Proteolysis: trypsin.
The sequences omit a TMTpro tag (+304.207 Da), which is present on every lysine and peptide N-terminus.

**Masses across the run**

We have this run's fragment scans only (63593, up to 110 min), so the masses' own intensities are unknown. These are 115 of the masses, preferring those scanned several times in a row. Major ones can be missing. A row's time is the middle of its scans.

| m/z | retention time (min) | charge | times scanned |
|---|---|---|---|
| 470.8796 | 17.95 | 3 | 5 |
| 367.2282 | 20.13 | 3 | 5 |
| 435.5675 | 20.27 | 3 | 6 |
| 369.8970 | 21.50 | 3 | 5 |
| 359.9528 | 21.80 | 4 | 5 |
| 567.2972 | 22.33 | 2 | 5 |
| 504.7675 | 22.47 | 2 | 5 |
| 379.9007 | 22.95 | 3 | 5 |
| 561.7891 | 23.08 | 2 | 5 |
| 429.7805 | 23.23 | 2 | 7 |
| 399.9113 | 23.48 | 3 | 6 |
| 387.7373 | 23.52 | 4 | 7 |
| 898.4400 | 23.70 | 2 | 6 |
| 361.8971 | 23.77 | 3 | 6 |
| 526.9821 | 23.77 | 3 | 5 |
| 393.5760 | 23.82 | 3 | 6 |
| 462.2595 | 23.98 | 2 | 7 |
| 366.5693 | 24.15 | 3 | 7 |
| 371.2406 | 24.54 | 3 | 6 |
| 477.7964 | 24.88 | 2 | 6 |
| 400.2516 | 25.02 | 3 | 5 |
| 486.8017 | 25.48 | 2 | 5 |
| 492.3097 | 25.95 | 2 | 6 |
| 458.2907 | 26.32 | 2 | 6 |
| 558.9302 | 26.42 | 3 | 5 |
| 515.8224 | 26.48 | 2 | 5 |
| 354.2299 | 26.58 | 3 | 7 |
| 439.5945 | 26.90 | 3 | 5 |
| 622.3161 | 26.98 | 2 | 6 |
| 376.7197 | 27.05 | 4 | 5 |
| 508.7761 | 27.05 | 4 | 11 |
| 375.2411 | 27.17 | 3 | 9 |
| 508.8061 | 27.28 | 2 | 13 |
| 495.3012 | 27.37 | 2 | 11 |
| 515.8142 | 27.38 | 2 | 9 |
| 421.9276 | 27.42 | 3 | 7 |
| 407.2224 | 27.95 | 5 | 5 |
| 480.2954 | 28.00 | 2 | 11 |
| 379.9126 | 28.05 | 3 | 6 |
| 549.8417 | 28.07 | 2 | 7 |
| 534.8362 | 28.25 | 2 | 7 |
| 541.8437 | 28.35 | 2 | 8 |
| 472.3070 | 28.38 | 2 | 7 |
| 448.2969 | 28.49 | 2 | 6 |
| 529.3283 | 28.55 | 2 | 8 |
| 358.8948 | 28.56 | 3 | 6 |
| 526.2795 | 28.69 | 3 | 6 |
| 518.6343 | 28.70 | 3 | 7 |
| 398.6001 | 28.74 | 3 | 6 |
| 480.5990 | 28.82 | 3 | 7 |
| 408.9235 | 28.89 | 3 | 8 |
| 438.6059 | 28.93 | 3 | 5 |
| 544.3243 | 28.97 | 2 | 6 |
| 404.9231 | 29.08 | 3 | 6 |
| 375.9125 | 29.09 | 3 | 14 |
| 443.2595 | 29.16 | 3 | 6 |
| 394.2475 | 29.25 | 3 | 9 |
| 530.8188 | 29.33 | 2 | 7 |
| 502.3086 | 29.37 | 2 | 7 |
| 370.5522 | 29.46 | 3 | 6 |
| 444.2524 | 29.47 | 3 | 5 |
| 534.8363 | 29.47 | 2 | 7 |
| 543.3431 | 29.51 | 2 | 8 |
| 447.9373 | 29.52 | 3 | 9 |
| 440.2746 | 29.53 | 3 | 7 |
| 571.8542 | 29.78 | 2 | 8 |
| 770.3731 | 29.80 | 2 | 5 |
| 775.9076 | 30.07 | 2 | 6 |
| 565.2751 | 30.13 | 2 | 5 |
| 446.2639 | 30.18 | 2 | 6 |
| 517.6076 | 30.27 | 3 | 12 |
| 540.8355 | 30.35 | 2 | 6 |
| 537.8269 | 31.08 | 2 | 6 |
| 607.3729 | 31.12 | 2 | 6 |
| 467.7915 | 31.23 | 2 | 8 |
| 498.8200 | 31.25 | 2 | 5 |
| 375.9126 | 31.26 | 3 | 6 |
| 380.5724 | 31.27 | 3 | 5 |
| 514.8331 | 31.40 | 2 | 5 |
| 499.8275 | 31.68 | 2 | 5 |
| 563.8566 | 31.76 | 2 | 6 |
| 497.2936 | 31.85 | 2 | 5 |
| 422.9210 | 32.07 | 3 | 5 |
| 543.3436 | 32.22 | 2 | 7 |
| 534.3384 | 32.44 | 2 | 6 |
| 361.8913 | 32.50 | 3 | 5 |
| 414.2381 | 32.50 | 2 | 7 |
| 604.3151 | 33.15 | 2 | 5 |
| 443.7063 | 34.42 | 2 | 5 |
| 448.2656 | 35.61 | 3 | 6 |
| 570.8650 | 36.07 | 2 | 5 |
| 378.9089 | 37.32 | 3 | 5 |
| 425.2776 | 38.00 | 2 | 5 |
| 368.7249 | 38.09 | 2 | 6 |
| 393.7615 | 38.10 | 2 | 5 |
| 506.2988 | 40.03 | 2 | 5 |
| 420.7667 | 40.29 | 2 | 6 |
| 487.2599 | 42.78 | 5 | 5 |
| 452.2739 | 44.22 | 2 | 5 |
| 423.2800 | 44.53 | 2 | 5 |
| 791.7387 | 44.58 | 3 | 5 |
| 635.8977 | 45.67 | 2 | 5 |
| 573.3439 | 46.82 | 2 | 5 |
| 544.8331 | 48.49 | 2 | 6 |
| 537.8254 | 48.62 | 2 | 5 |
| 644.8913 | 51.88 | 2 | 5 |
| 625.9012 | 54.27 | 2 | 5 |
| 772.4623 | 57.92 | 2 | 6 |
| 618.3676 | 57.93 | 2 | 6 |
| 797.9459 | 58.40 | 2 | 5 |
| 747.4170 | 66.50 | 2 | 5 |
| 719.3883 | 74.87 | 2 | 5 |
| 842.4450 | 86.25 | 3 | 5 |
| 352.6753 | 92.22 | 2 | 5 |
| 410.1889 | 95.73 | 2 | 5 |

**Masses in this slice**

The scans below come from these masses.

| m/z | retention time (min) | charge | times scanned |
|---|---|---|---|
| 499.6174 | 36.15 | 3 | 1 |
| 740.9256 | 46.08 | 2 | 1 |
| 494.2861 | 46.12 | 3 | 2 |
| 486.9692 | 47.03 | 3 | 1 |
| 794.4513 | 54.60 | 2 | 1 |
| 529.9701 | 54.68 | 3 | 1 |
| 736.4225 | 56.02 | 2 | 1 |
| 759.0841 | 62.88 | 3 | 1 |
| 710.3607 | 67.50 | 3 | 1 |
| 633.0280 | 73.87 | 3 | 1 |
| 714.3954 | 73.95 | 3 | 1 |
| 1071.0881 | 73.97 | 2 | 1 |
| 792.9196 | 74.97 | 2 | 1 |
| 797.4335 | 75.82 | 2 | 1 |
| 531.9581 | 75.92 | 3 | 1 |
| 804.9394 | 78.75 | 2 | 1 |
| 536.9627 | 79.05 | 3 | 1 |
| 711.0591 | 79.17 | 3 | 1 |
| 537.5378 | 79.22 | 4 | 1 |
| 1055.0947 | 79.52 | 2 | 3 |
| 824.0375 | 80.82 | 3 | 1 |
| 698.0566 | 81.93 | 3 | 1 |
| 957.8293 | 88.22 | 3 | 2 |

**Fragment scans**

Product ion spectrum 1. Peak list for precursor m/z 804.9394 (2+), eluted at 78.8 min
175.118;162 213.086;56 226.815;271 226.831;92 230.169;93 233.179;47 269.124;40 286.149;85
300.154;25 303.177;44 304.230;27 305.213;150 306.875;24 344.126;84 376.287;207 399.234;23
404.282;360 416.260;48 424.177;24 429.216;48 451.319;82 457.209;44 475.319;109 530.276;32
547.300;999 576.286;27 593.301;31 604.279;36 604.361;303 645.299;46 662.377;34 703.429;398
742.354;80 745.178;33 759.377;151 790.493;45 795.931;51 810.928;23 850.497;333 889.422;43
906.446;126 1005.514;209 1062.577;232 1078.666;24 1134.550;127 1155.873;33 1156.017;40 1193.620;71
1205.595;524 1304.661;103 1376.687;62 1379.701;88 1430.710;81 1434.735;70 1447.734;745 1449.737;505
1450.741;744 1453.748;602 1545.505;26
Ions assigned:
y1 +R	175.118
y2 +Q	303.177
y3 +I	416.260
y4 +M	547.300
y6 +PD	759.377
y7 +F	906.446
y8 +V	1005.514
y9 +E	1134.550
y10 +A	1205.595
b1 +V	404.282
b2 +A	475.319
b3 +E	604.361
b4 +V	703.429
b5 +F	850.497
b7 +PD	1062.577
b8 +M	1193.620
y2-17	286.149
y3-17	399.234
y4-17	530.276
y5-17	645.299
y6-17	742.354
y7-17	889.422
a1	376.287
parent-18^2+	795.931
internal PD	213.086
internal AEV	300.154
internal PDM	344.126
internal PDMI	457.209
whole tag	305.213
Call: VAEVFPDMIQR (very strong)

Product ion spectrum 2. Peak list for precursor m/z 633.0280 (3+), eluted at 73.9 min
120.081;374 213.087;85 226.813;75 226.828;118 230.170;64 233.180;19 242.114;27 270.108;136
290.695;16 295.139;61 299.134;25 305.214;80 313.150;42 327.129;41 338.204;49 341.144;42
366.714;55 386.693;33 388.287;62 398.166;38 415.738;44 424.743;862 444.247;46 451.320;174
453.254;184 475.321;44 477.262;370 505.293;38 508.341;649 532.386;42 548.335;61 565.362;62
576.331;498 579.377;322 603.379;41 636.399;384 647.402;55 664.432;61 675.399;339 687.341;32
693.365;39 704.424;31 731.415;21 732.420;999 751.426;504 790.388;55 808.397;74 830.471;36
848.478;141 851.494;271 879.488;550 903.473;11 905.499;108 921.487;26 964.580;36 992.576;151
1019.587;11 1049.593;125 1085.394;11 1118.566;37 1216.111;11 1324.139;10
Ions assigned:
y1 +K	451.320
y2 +G	508.341
y3 +A	579.377
y4 +G	636.399
y5 +N(+0.98)	751.426
y6 +P	848.478
y6^2+	424.743
y7 +G	905.499
y7^2+	453.254
b2 +GD	477.262
b3 +V	576.331
b4 +V	675.399
b5 +G	732.420
b6 +F	879.488
b7 +L	992.576
b8 +G	1049.593
a3	548.335
a4	647.402
a5	704.424
a6	851.494
a7	964.580
internal PN(+0.98)	213.087
internal GPN(+0.98)	270.108
internal GPN(+0.98)G	327.129
internal PN(+0.98)GA	341.144
internal PN(+0.98)GAG	398.166
imm. F	120.081
whole tag	305.214
Call: GDVVGFLGPN(+0.98)GAGK (very strong)

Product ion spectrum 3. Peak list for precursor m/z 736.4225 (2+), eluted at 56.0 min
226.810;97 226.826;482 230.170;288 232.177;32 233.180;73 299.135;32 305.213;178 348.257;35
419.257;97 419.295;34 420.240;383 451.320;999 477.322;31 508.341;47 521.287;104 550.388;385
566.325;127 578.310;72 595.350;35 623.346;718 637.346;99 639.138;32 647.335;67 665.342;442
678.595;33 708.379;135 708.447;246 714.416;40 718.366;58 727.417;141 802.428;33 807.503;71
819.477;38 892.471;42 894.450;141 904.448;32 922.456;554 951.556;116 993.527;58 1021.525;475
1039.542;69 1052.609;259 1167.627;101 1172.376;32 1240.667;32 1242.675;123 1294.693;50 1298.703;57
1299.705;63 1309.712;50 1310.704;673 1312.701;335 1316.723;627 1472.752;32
Ions assigned:
y1 +K	451.320
y2 +V	550.388
y4 +AW	807.503
y6 +GS	951.556
y7 +T	1052.609
b1 +D	420.240
b2 +T	521.287
b3 +G	578.310
b4 +S	665.342
b6 +AW	922.456
b7 +V	1021.525
b4-18	647.335
b5-18	718.366
b6-18	904.448
a4	637.346
a7	993.527
parent-18^2+	727.417
whole tag	305.213
Call: DTGSAWVK (very strong)

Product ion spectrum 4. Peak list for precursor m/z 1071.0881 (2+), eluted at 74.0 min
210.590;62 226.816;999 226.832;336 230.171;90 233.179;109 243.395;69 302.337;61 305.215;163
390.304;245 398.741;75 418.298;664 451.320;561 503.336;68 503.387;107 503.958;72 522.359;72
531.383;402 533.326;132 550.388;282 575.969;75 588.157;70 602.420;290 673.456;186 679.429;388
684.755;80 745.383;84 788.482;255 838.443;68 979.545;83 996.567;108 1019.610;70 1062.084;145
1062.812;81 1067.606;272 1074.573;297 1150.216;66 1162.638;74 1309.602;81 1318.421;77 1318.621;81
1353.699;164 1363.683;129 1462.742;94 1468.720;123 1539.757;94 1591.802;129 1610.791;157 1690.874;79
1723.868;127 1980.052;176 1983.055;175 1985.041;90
Ions assigned:
y1 +K	451.320
y2 +V	550.388
y3 +E	679.429
y5 +W(+31.99)V	996.567
y6 +A	1067.606
y9 +NGD	1353.699
y10 +D	1468.720
y11 +A	1539.757
y12 +A	1610.791
y13 +I	1723.868
b1 +I	418.298
b2 +I	531.383
b3 +A	602.420
b4 +A	673.456
b5 +D	788.482
b8 +NGD	1074.573
b10 +AW(+31.99)	1363.683
b11 +V	1462.742
b12 +E	1591.802
y5-17	979.545
a1	390.304
a2	503.387
parent-18^2+	1062.084
whole tag	305.215
Call: IIAADNGDAW(+31.99)VEVK (strong)

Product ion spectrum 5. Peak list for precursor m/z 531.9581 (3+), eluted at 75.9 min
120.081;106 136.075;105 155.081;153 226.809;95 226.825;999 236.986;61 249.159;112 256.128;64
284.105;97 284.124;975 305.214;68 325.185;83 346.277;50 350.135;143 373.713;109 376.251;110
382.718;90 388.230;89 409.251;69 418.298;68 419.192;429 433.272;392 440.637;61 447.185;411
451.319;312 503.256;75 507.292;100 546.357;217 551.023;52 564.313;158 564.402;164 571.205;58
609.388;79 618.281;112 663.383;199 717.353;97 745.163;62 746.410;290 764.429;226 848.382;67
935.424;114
Ions assigned:
y4	388.230
y5 +D	503.256
y6 +D	618.281
y7 +V	717.353
y8 +M	848.382
y9 +S	935.424
b1 +Q	433.272
b2 +I	546.357
whole tag	305.214
Call: QILSMVDDAAAR (very strong)

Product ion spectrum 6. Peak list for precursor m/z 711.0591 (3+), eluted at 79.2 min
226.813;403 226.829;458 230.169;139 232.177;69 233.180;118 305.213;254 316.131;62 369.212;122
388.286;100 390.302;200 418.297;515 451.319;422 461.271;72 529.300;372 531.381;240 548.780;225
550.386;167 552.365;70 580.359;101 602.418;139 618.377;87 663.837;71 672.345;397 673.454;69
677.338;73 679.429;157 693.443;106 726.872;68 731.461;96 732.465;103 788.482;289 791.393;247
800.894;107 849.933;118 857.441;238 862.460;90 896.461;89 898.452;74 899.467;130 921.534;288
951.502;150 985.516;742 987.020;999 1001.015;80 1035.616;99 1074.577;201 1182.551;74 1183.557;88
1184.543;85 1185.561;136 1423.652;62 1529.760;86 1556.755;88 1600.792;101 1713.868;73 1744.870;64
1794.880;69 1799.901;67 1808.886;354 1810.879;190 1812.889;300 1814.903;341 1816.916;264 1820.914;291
Compared with scan 4, the neutral mass is about 10.01 Da lighter. The peaks in common include scan 4's b1, b2, b3, b4, b5, y1, y2 and y3. Shifted by that mass: scan 4's y11 to 1529.760, y12 to 1600.792, y13 to 1713.868.
Ions assigned:
y1 +K	451.319
y2 +V	550.386
y3 +E	679.429
y6 +AWV	1035.616
y9^2+ +NGD(+21.98)	672.345
y11 +AD	1529.760
y12 +A	1600.792
y12^2+	800.894
y13 +I	1713.868
y13^2+	857.441
b1 +I	418.297
b2 +I	531.381
b3 +A	602.418
b4 +A	673.454
b5 +D	788.482
y9-17^2+	663.837
a1	390.302
whole tag	305.213
Call: IIAADNGDAWVEVK plus a sodium ion in place of a proton (+21.982 Da), site not determined (strong)

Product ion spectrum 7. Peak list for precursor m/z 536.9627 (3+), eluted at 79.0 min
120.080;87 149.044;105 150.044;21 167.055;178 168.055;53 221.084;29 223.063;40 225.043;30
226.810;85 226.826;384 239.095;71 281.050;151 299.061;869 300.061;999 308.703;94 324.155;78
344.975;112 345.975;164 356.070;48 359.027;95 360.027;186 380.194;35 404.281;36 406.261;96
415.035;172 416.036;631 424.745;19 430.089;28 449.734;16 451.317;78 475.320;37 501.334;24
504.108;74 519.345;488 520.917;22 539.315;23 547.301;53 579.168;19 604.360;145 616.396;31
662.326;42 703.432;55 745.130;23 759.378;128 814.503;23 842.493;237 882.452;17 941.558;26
Same neutral mass as scan 1, at another charge and at about the same time. Shared peaks include that scan's b1, b2, b3, b4, y4 and y6.
Ions assigned:
y4	547.301
y5 +D	662.326
y6 +P	759.378
y6^2+	380.194
b1 +V	404.281
b2 +A	475.320
b3 +E	604.360
b4 +V	703.432
imm. F	120.080
Call: VAEVFPDMIQR (strong)

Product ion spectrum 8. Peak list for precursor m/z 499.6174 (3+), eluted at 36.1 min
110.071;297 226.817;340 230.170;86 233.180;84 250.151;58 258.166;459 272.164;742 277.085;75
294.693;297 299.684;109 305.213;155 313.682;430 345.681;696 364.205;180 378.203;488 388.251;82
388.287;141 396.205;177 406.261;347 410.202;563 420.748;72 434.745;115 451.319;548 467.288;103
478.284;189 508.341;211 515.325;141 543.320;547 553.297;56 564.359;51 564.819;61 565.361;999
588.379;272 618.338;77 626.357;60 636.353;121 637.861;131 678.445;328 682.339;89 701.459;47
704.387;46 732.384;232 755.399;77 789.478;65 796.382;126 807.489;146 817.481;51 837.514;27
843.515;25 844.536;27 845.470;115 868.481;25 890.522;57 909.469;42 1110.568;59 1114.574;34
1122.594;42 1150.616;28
Ions assigned:
y1 +K	451.319
y2 +G	508.341
y3 +G	565.361
y4 +L	678.445
y5 +E	807.489
b1 +T	406.261
b2 +H	543.320
b2^2+	272.164
b3^2+ +M(+15.99)	345.681
b4^2+ +E	410.202
y5-18	789.478
y6-64	890.522
b3-64	626.357
b4-64	755.399
b5-64	868.481
a2	515.325
parent-64^3+	478.284
internal M(+15.99)E	277.085
imm. H	110.071
whole tag	305.213
Call: THM(+15.99)ELGGK (very strong)

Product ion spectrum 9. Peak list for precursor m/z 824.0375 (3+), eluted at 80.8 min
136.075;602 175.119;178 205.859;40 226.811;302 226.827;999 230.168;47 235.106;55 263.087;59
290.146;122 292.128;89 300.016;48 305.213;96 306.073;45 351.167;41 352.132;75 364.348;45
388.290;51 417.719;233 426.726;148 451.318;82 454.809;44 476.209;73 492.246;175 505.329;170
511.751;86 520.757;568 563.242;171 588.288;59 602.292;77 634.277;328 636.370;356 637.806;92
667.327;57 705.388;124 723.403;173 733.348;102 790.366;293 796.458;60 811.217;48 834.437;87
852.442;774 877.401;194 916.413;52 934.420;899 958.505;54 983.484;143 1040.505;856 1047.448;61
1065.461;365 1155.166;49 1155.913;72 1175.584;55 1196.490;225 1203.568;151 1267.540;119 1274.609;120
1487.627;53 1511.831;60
Ions assigned:
y1 +R	175.119
y2 +D	290.146
y4 +GE	476.209
y5 +S	563.242
y6 +A	634.277
y7 +V	733.348
y8 +G	790.366
y9 +S	877.401
y10 +G	934.420
y11 +M	1065.461
y13 +AM	1267.540
y15 +GY	1487.627
b2 +TV	505.329
b3 +M	636.370
b4 +S	723.403
b5 +E	852.442
b6 +M	983.484
b7 +G	1040.505
b8 +Y	1203.568
b9 +A	1274.609
y10-18	916.413
y11-18	1047.448
b4-18	705.388
b5-18	834.437
internal YA	235.106
internal MM	263.087
internal GYA	292.128
internal MGY	352.132
imm. Y	136.075
whole tag	305.213
Call: TVMSEMGYAMMGSGVASGEDR (very strong)

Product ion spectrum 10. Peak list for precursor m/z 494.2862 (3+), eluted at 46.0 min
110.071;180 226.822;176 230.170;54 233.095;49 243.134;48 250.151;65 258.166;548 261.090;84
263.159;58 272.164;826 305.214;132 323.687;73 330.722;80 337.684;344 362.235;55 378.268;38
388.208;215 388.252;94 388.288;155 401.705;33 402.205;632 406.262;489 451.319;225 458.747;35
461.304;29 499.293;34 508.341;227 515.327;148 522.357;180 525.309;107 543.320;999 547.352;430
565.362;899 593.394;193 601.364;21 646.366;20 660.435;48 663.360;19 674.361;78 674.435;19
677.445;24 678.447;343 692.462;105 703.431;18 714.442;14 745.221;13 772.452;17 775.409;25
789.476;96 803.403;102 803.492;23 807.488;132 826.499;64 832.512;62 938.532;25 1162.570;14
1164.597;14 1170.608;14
Relative to scan 8, the neutral mass is about 15.99 Da lighter. Shared peaks include scan 8's b1, b2, b2^2+, y1, y2, y3, y4 and y5. Shifted by that mass, divided by the ion's charge: that scan's b3^2+ to 337.684, b4^2+ to 402.205.
Ions assigned:
y1 +K	451.319
y2 +G	508.341
y3 +G	565.362
y4 +L	678.447
y5 +E	807.488
y6 +M	938.532
b1 +T	406.262
b2 +H	543.320
b2^2+	272.164
b3 +M	674.361
b3^2+	337.684
b4 +E	803.403
b4^2+	402.205
b5^2+ +L	458.747
y3-18	547.352
y4-18	660.435
y5-18	789.476
b2-18	525.309
b2-18^2+	263.159
a1	378.268
a2	515.327
a3	646.366
a4	775.409
internal ME-28	233.095
internal EL	243.134
internal ME	261.090
imm. H	110.071
whole tag	305.214
Call: THMELGGK (very strong)

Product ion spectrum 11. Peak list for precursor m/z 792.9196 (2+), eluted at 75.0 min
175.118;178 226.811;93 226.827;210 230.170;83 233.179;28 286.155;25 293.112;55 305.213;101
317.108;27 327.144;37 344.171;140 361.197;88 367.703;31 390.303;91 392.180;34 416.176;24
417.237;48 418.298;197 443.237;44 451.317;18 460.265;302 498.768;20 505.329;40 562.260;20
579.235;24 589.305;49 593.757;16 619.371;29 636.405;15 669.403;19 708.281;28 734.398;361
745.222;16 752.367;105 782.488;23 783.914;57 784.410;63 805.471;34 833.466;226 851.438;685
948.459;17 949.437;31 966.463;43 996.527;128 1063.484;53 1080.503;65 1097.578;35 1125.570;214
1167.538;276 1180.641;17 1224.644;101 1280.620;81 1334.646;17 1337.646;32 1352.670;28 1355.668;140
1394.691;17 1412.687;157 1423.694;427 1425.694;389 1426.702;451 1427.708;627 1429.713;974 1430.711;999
Ions assigned:
y1 +R	175.118
y2 +W	361.197
y3 +V	460.265
y4 +E	589.305
y5 +Y	752.367
y6 +V	851.438
y7 +D	966.463
y8 +N	1080.503
y9 +S	1167.538
b1 +L	418.298
b2 +S	505.329
b3 +N	619.371
b4 +D	734.398
b5 +V	833.466
b6 +Y	996.527
b7 +E	1125.570
b8 +V	1224.644
y2-17	344.171
y3-17	443.237
y7-18	948.459
y7-17	949.437
y8-17	1063.484
a1	390.303
a5	805.471
a7	1097.578
parent-18^2+	783.914
parent-17^2+	784.410
internal SND	317.108
internal VYE	392.180
internal SNDV	416.176
whole tag	305.213
Call: LSNDVYEVWR (very strong)

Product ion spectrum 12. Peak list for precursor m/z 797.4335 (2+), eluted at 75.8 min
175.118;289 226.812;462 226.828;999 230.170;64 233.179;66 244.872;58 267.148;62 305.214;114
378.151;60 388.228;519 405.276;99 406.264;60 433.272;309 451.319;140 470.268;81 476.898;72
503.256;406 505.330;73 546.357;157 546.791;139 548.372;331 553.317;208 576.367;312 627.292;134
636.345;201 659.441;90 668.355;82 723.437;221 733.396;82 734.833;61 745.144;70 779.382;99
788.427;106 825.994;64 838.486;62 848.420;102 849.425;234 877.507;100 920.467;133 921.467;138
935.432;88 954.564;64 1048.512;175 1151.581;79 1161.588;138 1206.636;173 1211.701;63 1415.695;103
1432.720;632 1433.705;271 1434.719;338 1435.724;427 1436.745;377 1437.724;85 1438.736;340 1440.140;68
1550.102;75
Same neutral mass as scan 5, in a different charge state and at about the same time. Shared peaks include scan 5's b1, b2, y4, y5 and y9.
Ions assigned:
y1 +R	175.118
y4 +AAA	388.228
y5 +D	503.256
y9	935.432
y10 +L	1048.512
y11 +I	1161.588
b1 +Q	433.272
b2 +I	546.357
b3 +L	659.441
b5 +SM	877.507
b8 +VDD	1206.636
a1	405.276
parent-18^2+	788.427
whole tag	305.214
Call: QILSMVDDAAAR (very strong)

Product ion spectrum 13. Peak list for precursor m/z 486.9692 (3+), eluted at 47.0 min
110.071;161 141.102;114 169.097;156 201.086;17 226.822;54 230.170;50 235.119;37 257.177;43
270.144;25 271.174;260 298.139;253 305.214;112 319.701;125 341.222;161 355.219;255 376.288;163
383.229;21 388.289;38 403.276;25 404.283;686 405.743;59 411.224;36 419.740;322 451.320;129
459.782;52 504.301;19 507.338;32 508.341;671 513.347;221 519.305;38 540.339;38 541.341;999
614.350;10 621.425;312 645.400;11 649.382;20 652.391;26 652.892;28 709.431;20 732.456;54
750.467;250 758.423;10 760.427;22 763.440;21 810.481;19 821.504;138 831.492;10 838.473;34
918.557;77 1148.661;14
Ions assigned:
y1 +K	451.320
y2 +G	508.341
y3 +L	621.425
y4 +E	750.467
y5 +A	821.504
y6 +P	918.557
y6^2+	459.782
b1 +V	404.283
b2 +H	541.341
b2^2+	271.174
b3^2+ +P	319.701
b4 +A	709.431
b4^2+	355.219
b5 +E	838.473
b5^2+	419.740
y4-18	732.456
y7-18^2+	519.305
a1	376.288
a2	513.347
a5	810.481
internal PA-28	141.102
internal PA	169.097
internal AE	201.086
internal HP	235.119
internal PAE	298.139
internal PAEL	411.224
imm. H	110.071
whole tag	305.214
Call: VHPAELGK (very strong)

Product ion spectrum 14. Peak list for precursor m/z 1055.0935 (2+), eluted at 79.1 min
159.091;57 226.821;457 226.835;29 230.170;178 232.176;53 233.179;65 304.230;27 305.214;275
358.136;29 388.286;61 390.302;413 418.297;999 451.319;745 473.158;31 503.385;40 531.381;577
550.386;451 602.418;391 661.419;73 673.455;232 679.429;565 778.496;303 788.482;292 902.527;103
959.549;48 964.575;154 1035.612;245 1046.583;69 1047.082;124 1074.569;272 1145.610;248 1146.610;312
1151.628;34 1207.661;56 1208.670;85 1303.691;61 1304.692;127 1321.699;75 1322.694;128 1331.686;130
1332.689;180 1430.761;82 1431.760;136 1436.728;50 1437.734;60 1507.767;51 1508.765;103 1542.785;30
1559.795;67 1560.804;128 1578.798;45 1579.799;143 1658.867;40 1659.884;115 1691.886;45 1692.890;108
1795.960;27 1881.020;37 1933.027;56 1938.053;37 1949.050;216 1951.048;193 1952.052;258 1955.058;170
Against scan 6, the neutral mass is about 21.98 Da lighter. The peaks in common include scan 6's b2, b3, b4, b5, y1, y2, y3 and y6. Shifted by that mass: scan 6's y11 to 1507.767, y12 to 1578.798, y13 to 1691.886.
Ions assigned:
y1 +K	451.319
y2 +V	550.386
y3 +E	679.429
y4 +V	778.496
y5 +W	964.575
y6 +A	1035.612
y8 +GD	1207.661
y9 +N	1321.699
y10 +D	1436.728
y11 +A	1507.767
y12 +A	1578.798
y13 +I	1691.886
b1 +I	418.297
b2 +I	531.381
b3 +A	602.418
b4 +A	673.455
b5 +D	788.482
b6 +N	902.527
b7 +G	959.549
b8 +D	1074.569
b9 +A	1145.610
b10 +W	1331.686
b11 +V	1430.761
b12 +E	1559.795
b13 +V	1658.867
y3-18	661.419
y9-18	1303.691
y12-18	1560.804
a1	390.302
a2	503.385
parent-17^2+	1046.583
internal ADNG	358.136
imm. W	159.091
whole tag	305.214
parent-17^2+ 13C	1047.082
b9 13C	1146.610
b10 13C	1332.689
b11 13C	1431.760
y10 13C	1437.734
Call: IIAADNGDAWVEVK (very strong)

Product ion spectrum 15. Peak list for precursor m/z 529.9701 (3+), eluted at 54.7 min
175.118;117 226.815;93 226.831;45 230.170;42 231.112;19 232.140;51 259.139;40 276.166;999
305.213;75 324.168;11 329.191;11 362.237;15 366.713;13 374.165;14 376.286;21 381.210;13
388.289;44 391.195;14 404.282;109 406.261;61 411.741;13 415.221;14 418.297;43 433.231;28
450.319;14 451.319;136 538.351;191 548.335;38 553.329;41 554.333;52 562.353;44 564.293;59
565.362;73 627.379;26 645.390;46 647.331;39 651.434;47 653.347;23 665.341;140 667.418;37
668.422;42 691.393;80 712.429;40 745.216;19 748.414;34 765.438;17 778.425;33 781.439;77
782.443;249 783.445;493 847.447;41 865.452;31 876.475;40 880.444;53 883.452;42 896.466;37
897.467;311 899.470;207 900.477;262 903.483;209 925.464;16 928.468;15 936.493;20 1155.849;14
Ions assigned:
y1 +K	451.319
y2 +N	565.362
y3 +F	712.429
b1 +L	418.297
b3 +SG	562.353
b4 +E	691.393
b5 +G	748.414
b6 +Q	876.475
y2-17	548.335
whole tag	305.213
Call: LSGEGQFNK (strong)

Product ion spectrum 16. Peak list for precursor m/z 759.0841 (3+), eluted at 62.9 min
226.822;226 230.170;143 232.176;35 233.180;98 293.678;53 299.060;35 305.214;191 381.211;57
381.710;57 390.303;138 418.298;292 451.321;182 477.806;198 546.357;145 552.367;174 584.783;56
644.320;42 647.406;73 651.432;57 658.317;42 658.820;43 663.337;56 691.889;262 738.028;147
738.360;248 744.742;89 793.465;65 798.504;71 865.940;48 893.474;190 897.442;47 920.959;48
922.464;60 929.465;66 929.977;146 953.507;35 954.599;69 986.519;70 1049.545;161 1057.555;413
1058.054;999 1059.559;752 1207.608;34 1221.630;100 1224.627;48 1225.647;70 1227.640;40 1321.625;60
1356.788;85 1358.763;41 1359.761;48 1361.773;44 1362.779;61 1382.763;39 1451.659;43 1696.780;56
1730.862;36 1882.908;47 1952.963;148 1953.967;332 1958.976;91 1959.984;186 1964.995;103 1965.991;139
Ions assigned:
y1 +K	451.321
y2 +T	552.367
y3 +V	651.432
y4 +F	798.504
y5 +R	954.599
y5^2+	477.806
y9	1382.763
y9^2+	691.889
y13^2+	929.465
b1 +I	418.298
b2 +Q	546.357
b3 +T	647.406
b5 +MD	893.474
b9	1321.625
y13-17^2+	920.959
a1	390.303
whole tag	305.214
Call: IQTMDNQADRFVTK (very strong)

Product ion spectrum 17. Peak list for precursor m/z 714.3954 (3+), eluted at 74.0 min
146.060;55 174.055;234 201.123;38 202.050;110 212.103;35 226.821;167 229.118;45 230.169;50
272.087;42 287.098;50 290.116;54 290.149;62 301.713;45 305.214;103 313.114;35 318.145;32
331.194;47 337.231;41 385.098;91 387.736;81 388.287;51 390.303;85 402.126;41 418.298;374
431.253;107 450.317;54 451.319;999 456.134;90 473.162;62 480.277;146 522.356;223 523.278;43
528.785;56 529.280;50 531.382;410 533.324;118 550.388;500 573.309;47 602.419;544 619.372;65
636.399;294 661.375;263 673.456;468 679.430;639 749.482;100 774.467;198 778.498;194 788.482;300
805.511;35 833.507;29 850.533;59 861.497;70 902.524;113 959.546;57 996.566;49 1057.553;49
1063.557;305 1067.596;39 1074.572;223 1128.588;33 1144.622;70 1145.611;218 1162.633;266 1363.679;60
Same neutral mass as scan 4, at another charge and at about the same time. Recurring here: that scan's b5, b8, b10, y1, y2, y3, y5 and y6.
Ions assigned:
y1 +K	451.319
y2 +V	550.388
y3 +E	679.430
y4 +V	778.498
y5 +W(+31.99)	996.566
y6 +A	1067.596
b1 +I	418.298
b2 +I	531.382
b3 +A	602.419
b4 +A	673.456
b5 +D	788.482
b6 +N	902.524
b7 +G	959.546
b8 +D	1074.572
b9 +A	1145.611
b10 +W(+31.99)	1363.679
b8-17	1057.553
b9-17	1128.588
a1	390.303
internal VE-28	201.123
internal VE	229.118
internal DNG	287.098
internal W(+31.99)V-28	290.149
internal W(+31.99)V	318.145
internal DNGD	402.126
whole tag	305.214
Call: IIAADNGDAW(+31.99)VEVK (strong)

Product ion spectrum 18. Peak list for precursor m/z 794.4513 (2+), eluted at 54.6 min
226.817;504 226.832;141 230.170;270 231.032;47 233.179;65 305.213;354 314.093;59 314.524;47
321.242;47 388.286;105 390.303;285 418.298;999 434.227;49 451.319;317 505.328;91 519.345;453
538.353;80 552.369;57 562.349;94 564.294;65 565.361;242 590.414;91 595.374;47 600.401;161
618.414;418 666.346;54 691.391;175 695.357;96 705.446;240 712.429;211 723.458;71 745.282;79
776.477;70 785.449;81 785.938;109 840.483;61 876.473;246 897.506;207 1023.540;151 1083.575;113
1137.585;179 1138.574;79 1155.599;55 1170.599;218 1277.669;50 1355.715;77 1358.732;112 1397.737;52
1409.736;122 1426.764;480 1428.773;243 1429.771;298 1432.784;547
The same neutral mass as scan 15, at another charge and at about the same time. Recurring here: that scan's b1, b3, b4, b6, y1, y2 and y3.
Ions assigned:
y1 +K	451.319
y2 +N	565.361
y3 +F	712.429
y4 +Q	840.483
y5 +G	897.506
y7 +GE	1083.575
y8 +S	1170.599
b1 +L	418.298
b2 +S	505.328
b3 +G	562.349
b4 +E	691.391
b6 +GQ	876.473
b7 +F	1023.540
b8 +N	1137.585
a1	390.303
parent-18^2+	785.449
parent-17^2+	785.938
whole tag	305.213
Call: LSGEGQFNK (very strong)

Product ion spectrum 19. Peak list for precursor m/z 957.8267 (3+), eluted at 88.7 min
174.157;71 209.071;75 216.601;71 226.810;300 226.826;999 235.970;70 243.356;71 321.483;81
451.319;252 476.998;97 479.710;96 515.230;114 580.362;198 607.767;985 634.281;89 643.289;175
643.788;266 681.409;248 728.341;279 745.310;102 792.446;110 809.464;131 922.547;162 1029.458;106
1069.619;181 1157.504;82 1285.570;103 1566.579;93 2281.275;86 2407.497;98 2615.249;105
Ions assigned:
y1 +K	451.319
y2 +E	580.362
y3 +T	681.409
y4 +Q	809.464
y5 +L	922.547
y6 +F	1069.619
b6	1029.458
b7 +Q	1157.504
b9 +GA	1285.570
y4-17	792.446
Call: M(+15.99)EFDDAQGALGAYLFLQTEK (strong)

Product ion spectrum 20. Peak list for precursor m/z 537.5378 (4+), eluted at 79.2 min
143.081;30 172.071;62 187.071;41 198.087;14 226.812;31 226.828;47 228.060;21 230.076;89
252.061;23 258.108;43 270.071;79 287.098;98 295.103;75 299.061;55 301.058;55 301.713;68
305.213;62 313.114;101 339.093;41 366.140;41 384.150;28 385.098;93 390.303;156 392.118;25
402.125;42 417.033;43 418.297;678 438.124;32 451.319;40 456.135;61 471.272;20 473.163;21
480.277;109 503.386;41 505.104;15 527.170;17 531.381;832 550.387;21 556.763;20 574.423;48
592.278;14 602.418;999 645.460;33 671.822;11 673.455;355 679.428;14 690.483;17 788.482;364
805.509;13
Against scan 14, this peptide measures about 37.95 Da heavier. The peaks in common include scan 14's b1, b2, b3, b4, b5, y1, y2 and y3.
Ions assigned:
y1 +K	451.319
y2 +V	550.387
y3 +E	679.428
b1 +I	418.297
b2 +I	531.381
b3 +A	602.418
b4 +A	673.455
b5 +D	788.482
y9-17^2+	671.822
a1	390.303
a2	503.386
a3	574.423
a4	645.460
internal AA	143.081
internal NG	172.071
internal AD	187.071
internal DN	230.076
internal AAD	258.108
internal DNG	287.098
whole tag	305.213
Call: IIAADNGDAWVEVK plus a calcium ion in place of two protons (+37.947 Da), site not determined (strong)

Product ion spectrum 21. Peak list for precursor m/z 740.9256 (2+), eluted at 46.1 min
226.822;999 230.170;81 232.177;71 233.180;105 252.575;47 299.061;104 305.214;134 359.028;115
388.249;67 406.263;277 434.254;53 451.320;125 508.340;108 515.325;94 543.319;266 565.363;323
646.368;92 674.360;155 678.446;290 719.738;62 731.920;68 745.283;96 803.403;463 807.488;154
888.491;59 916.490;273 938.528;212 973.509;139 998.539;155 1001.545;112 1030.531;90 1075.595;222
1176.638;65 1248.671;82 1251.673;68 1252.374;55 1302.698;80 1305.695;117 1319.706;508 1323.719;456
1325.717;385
Same neutral mass as scan 10, in a different charge state and at about the same time. Recurring here: scan 10's b3, b4, y1, y2, y3, y4, y5 and y6.
Ions assigned:
y1 +K	451.320
y2 +G	508.340
y3 +G	565.363
y4 +L	678.446
y5 +E	807.488
y6 +M	938.528
y7 +H	1075.595
b1 +T	406.263
b2 +H	543.319
b3 +M	674.360
b4 +E	803.403
b5 +L	916.490
b6 +G	973.509
b7 +G	1030.531
a2	515.325
a3	646.368
a5	888.491
parent-18^2+	731.920
whole tag	305.214
Call: THMELGGK (very strong)

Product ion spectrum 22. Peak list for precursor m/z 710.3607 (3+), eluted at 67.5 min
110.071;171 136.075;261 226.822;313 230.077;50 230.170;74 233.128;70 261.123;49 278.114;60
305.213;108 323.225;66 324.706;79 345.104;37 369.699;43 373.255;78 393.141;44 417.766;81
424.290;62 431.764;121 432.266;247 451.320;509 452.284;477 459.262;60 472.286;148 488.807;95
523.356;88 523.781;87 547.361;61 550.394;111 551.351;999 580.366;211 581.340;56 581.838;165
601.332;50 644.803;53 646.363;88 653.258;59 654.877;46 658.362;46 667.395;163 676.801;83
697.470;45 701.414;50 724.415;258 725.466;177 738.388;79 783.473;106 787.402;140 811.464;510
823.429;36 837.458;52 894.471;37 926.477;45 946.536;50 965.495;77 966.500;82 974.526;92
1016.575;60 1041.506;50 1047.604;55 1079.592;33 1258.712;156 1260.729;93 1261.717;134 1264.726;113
Ions assigned:
y1 +K	451.320
y2 +E	580.366
y3 +S	667.395
y4 +G	724.415
y6 +DS	926.477
y7 +D	1041.506
b1 +F	452.284
b2 +V	551.351
b4 +PY	811.464
b5 +Y	974.526
a1	424.290
a2	523.356
a4	783.473
a5	946.536
internal ND	230.077
internal PY-28	233.128
internal PY	261.123
internal YN	278.114
internal NDD	345.104
internal YND	393.141
internal PYYND	653.258
imm. Y	136.075
whole tag	305.213
Call: FVPYYNDDSGSEK (very strong)

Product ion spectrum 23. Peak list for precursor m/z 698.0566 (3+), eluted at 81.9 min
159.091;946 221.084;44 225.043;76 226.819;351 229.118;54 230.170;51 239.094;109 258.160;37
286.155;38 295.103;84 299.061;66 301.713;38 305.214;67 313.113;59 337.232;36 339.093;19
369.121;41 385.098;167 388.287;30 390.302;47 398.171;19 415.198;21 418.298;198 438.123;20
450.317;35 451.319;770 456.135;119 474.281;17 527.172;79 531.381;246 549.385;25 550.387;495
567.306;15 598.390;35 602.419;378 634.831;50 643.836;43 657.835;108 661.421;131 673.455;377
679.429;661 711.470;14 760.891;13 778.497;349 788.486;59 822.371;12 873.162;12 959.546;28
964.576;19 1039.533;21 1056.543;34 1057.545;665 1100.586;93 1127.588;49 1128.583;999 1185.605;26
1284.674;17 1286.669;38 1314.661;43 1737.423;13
Ions assigned:
y1 +K	451.319
y2 +V	550.387
y3 +E	679.429
y4 +V	778.497
y5 +W	964.576
b1 +I	418.298
b2 +I	531.381
b3 +A	602.419
b4 +A	673.455
b5 +D	788.486
b8 +N(-17.03)GD	1057.545
b9 +A	1128.583
b10 +W	1314.661
y3-18	661.421
y5-17^2+	474.281
y7-17^2+	567.306
y9-18	1286.669
y9-18^2+	643.836
b8-18	1039.533
a1	390.302
a9	1100.586
internal VE	229.118
internal WV-28	258.160
internal WV	286.155
internal DN(-17.03)GD	385.098
internal WVE	415.198
imm. W	159.091
whole tag	305.214
Call: IIAADN(-17.03)GDAWVEVK (weak)

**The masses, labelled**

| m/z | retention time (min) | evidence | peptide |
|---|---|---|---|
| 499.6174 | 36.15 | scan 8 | THM(+15.99)ELGGK |
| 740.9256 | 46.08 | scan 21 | THMELGGK |
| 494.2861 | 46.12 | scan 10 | THMELGGK |
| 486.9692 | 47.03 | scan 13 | VHPAELGK |
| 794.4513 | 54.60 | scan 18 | LSGEGQFNK |
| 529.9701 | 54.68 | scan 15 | LSGEGQFNK |
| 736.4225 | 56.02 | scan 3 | DTGSAWVK |
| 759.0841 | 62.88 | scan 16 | IQTMDNQADRFVTK |
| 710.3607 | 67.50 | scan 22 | FVPYYNDDSGSEK |
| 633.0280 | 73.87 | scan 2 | GDVVGFLGPN(+0.98)GAGK |
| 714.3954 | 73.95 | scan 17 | IIAADNGDAW(+31.99)VEVK |
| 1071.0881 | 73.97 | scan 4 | IIAADNGDAW(+31.99)VEVK |
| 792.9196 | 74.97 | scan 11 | LSNDVYEVWR |
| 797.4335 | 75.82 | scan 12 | QILSMVDDAAAR |
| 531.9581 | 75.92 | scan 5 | QILSMVDDAAAR |
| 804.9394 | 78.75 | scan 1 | VAEVFPDMIQR |
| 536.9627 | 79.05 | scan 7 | VAEVFPDMIQR |
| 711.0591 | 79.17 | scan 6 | IIAADNGDAWVEVK with a sodium ion in place of a proton (+21.982 Da); the site is not settled |
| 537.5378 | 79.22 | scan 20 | IIAADNGDAWVEVK with a calcium ion in place of two protons (+37.947 Da) (unlocalised) |
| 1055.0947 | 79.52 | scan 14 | IIAADNGDAWVEVK |
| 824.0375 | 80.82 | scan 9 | TVMSEMGYAMMGSGVASGEDR |
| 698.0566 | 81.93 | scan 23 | IIAADN(-17.03)GDAWVEVK (only a guess) |
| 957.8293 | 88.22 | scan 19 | M(+15.99)EFDDAQGALGAYLFLQTEK |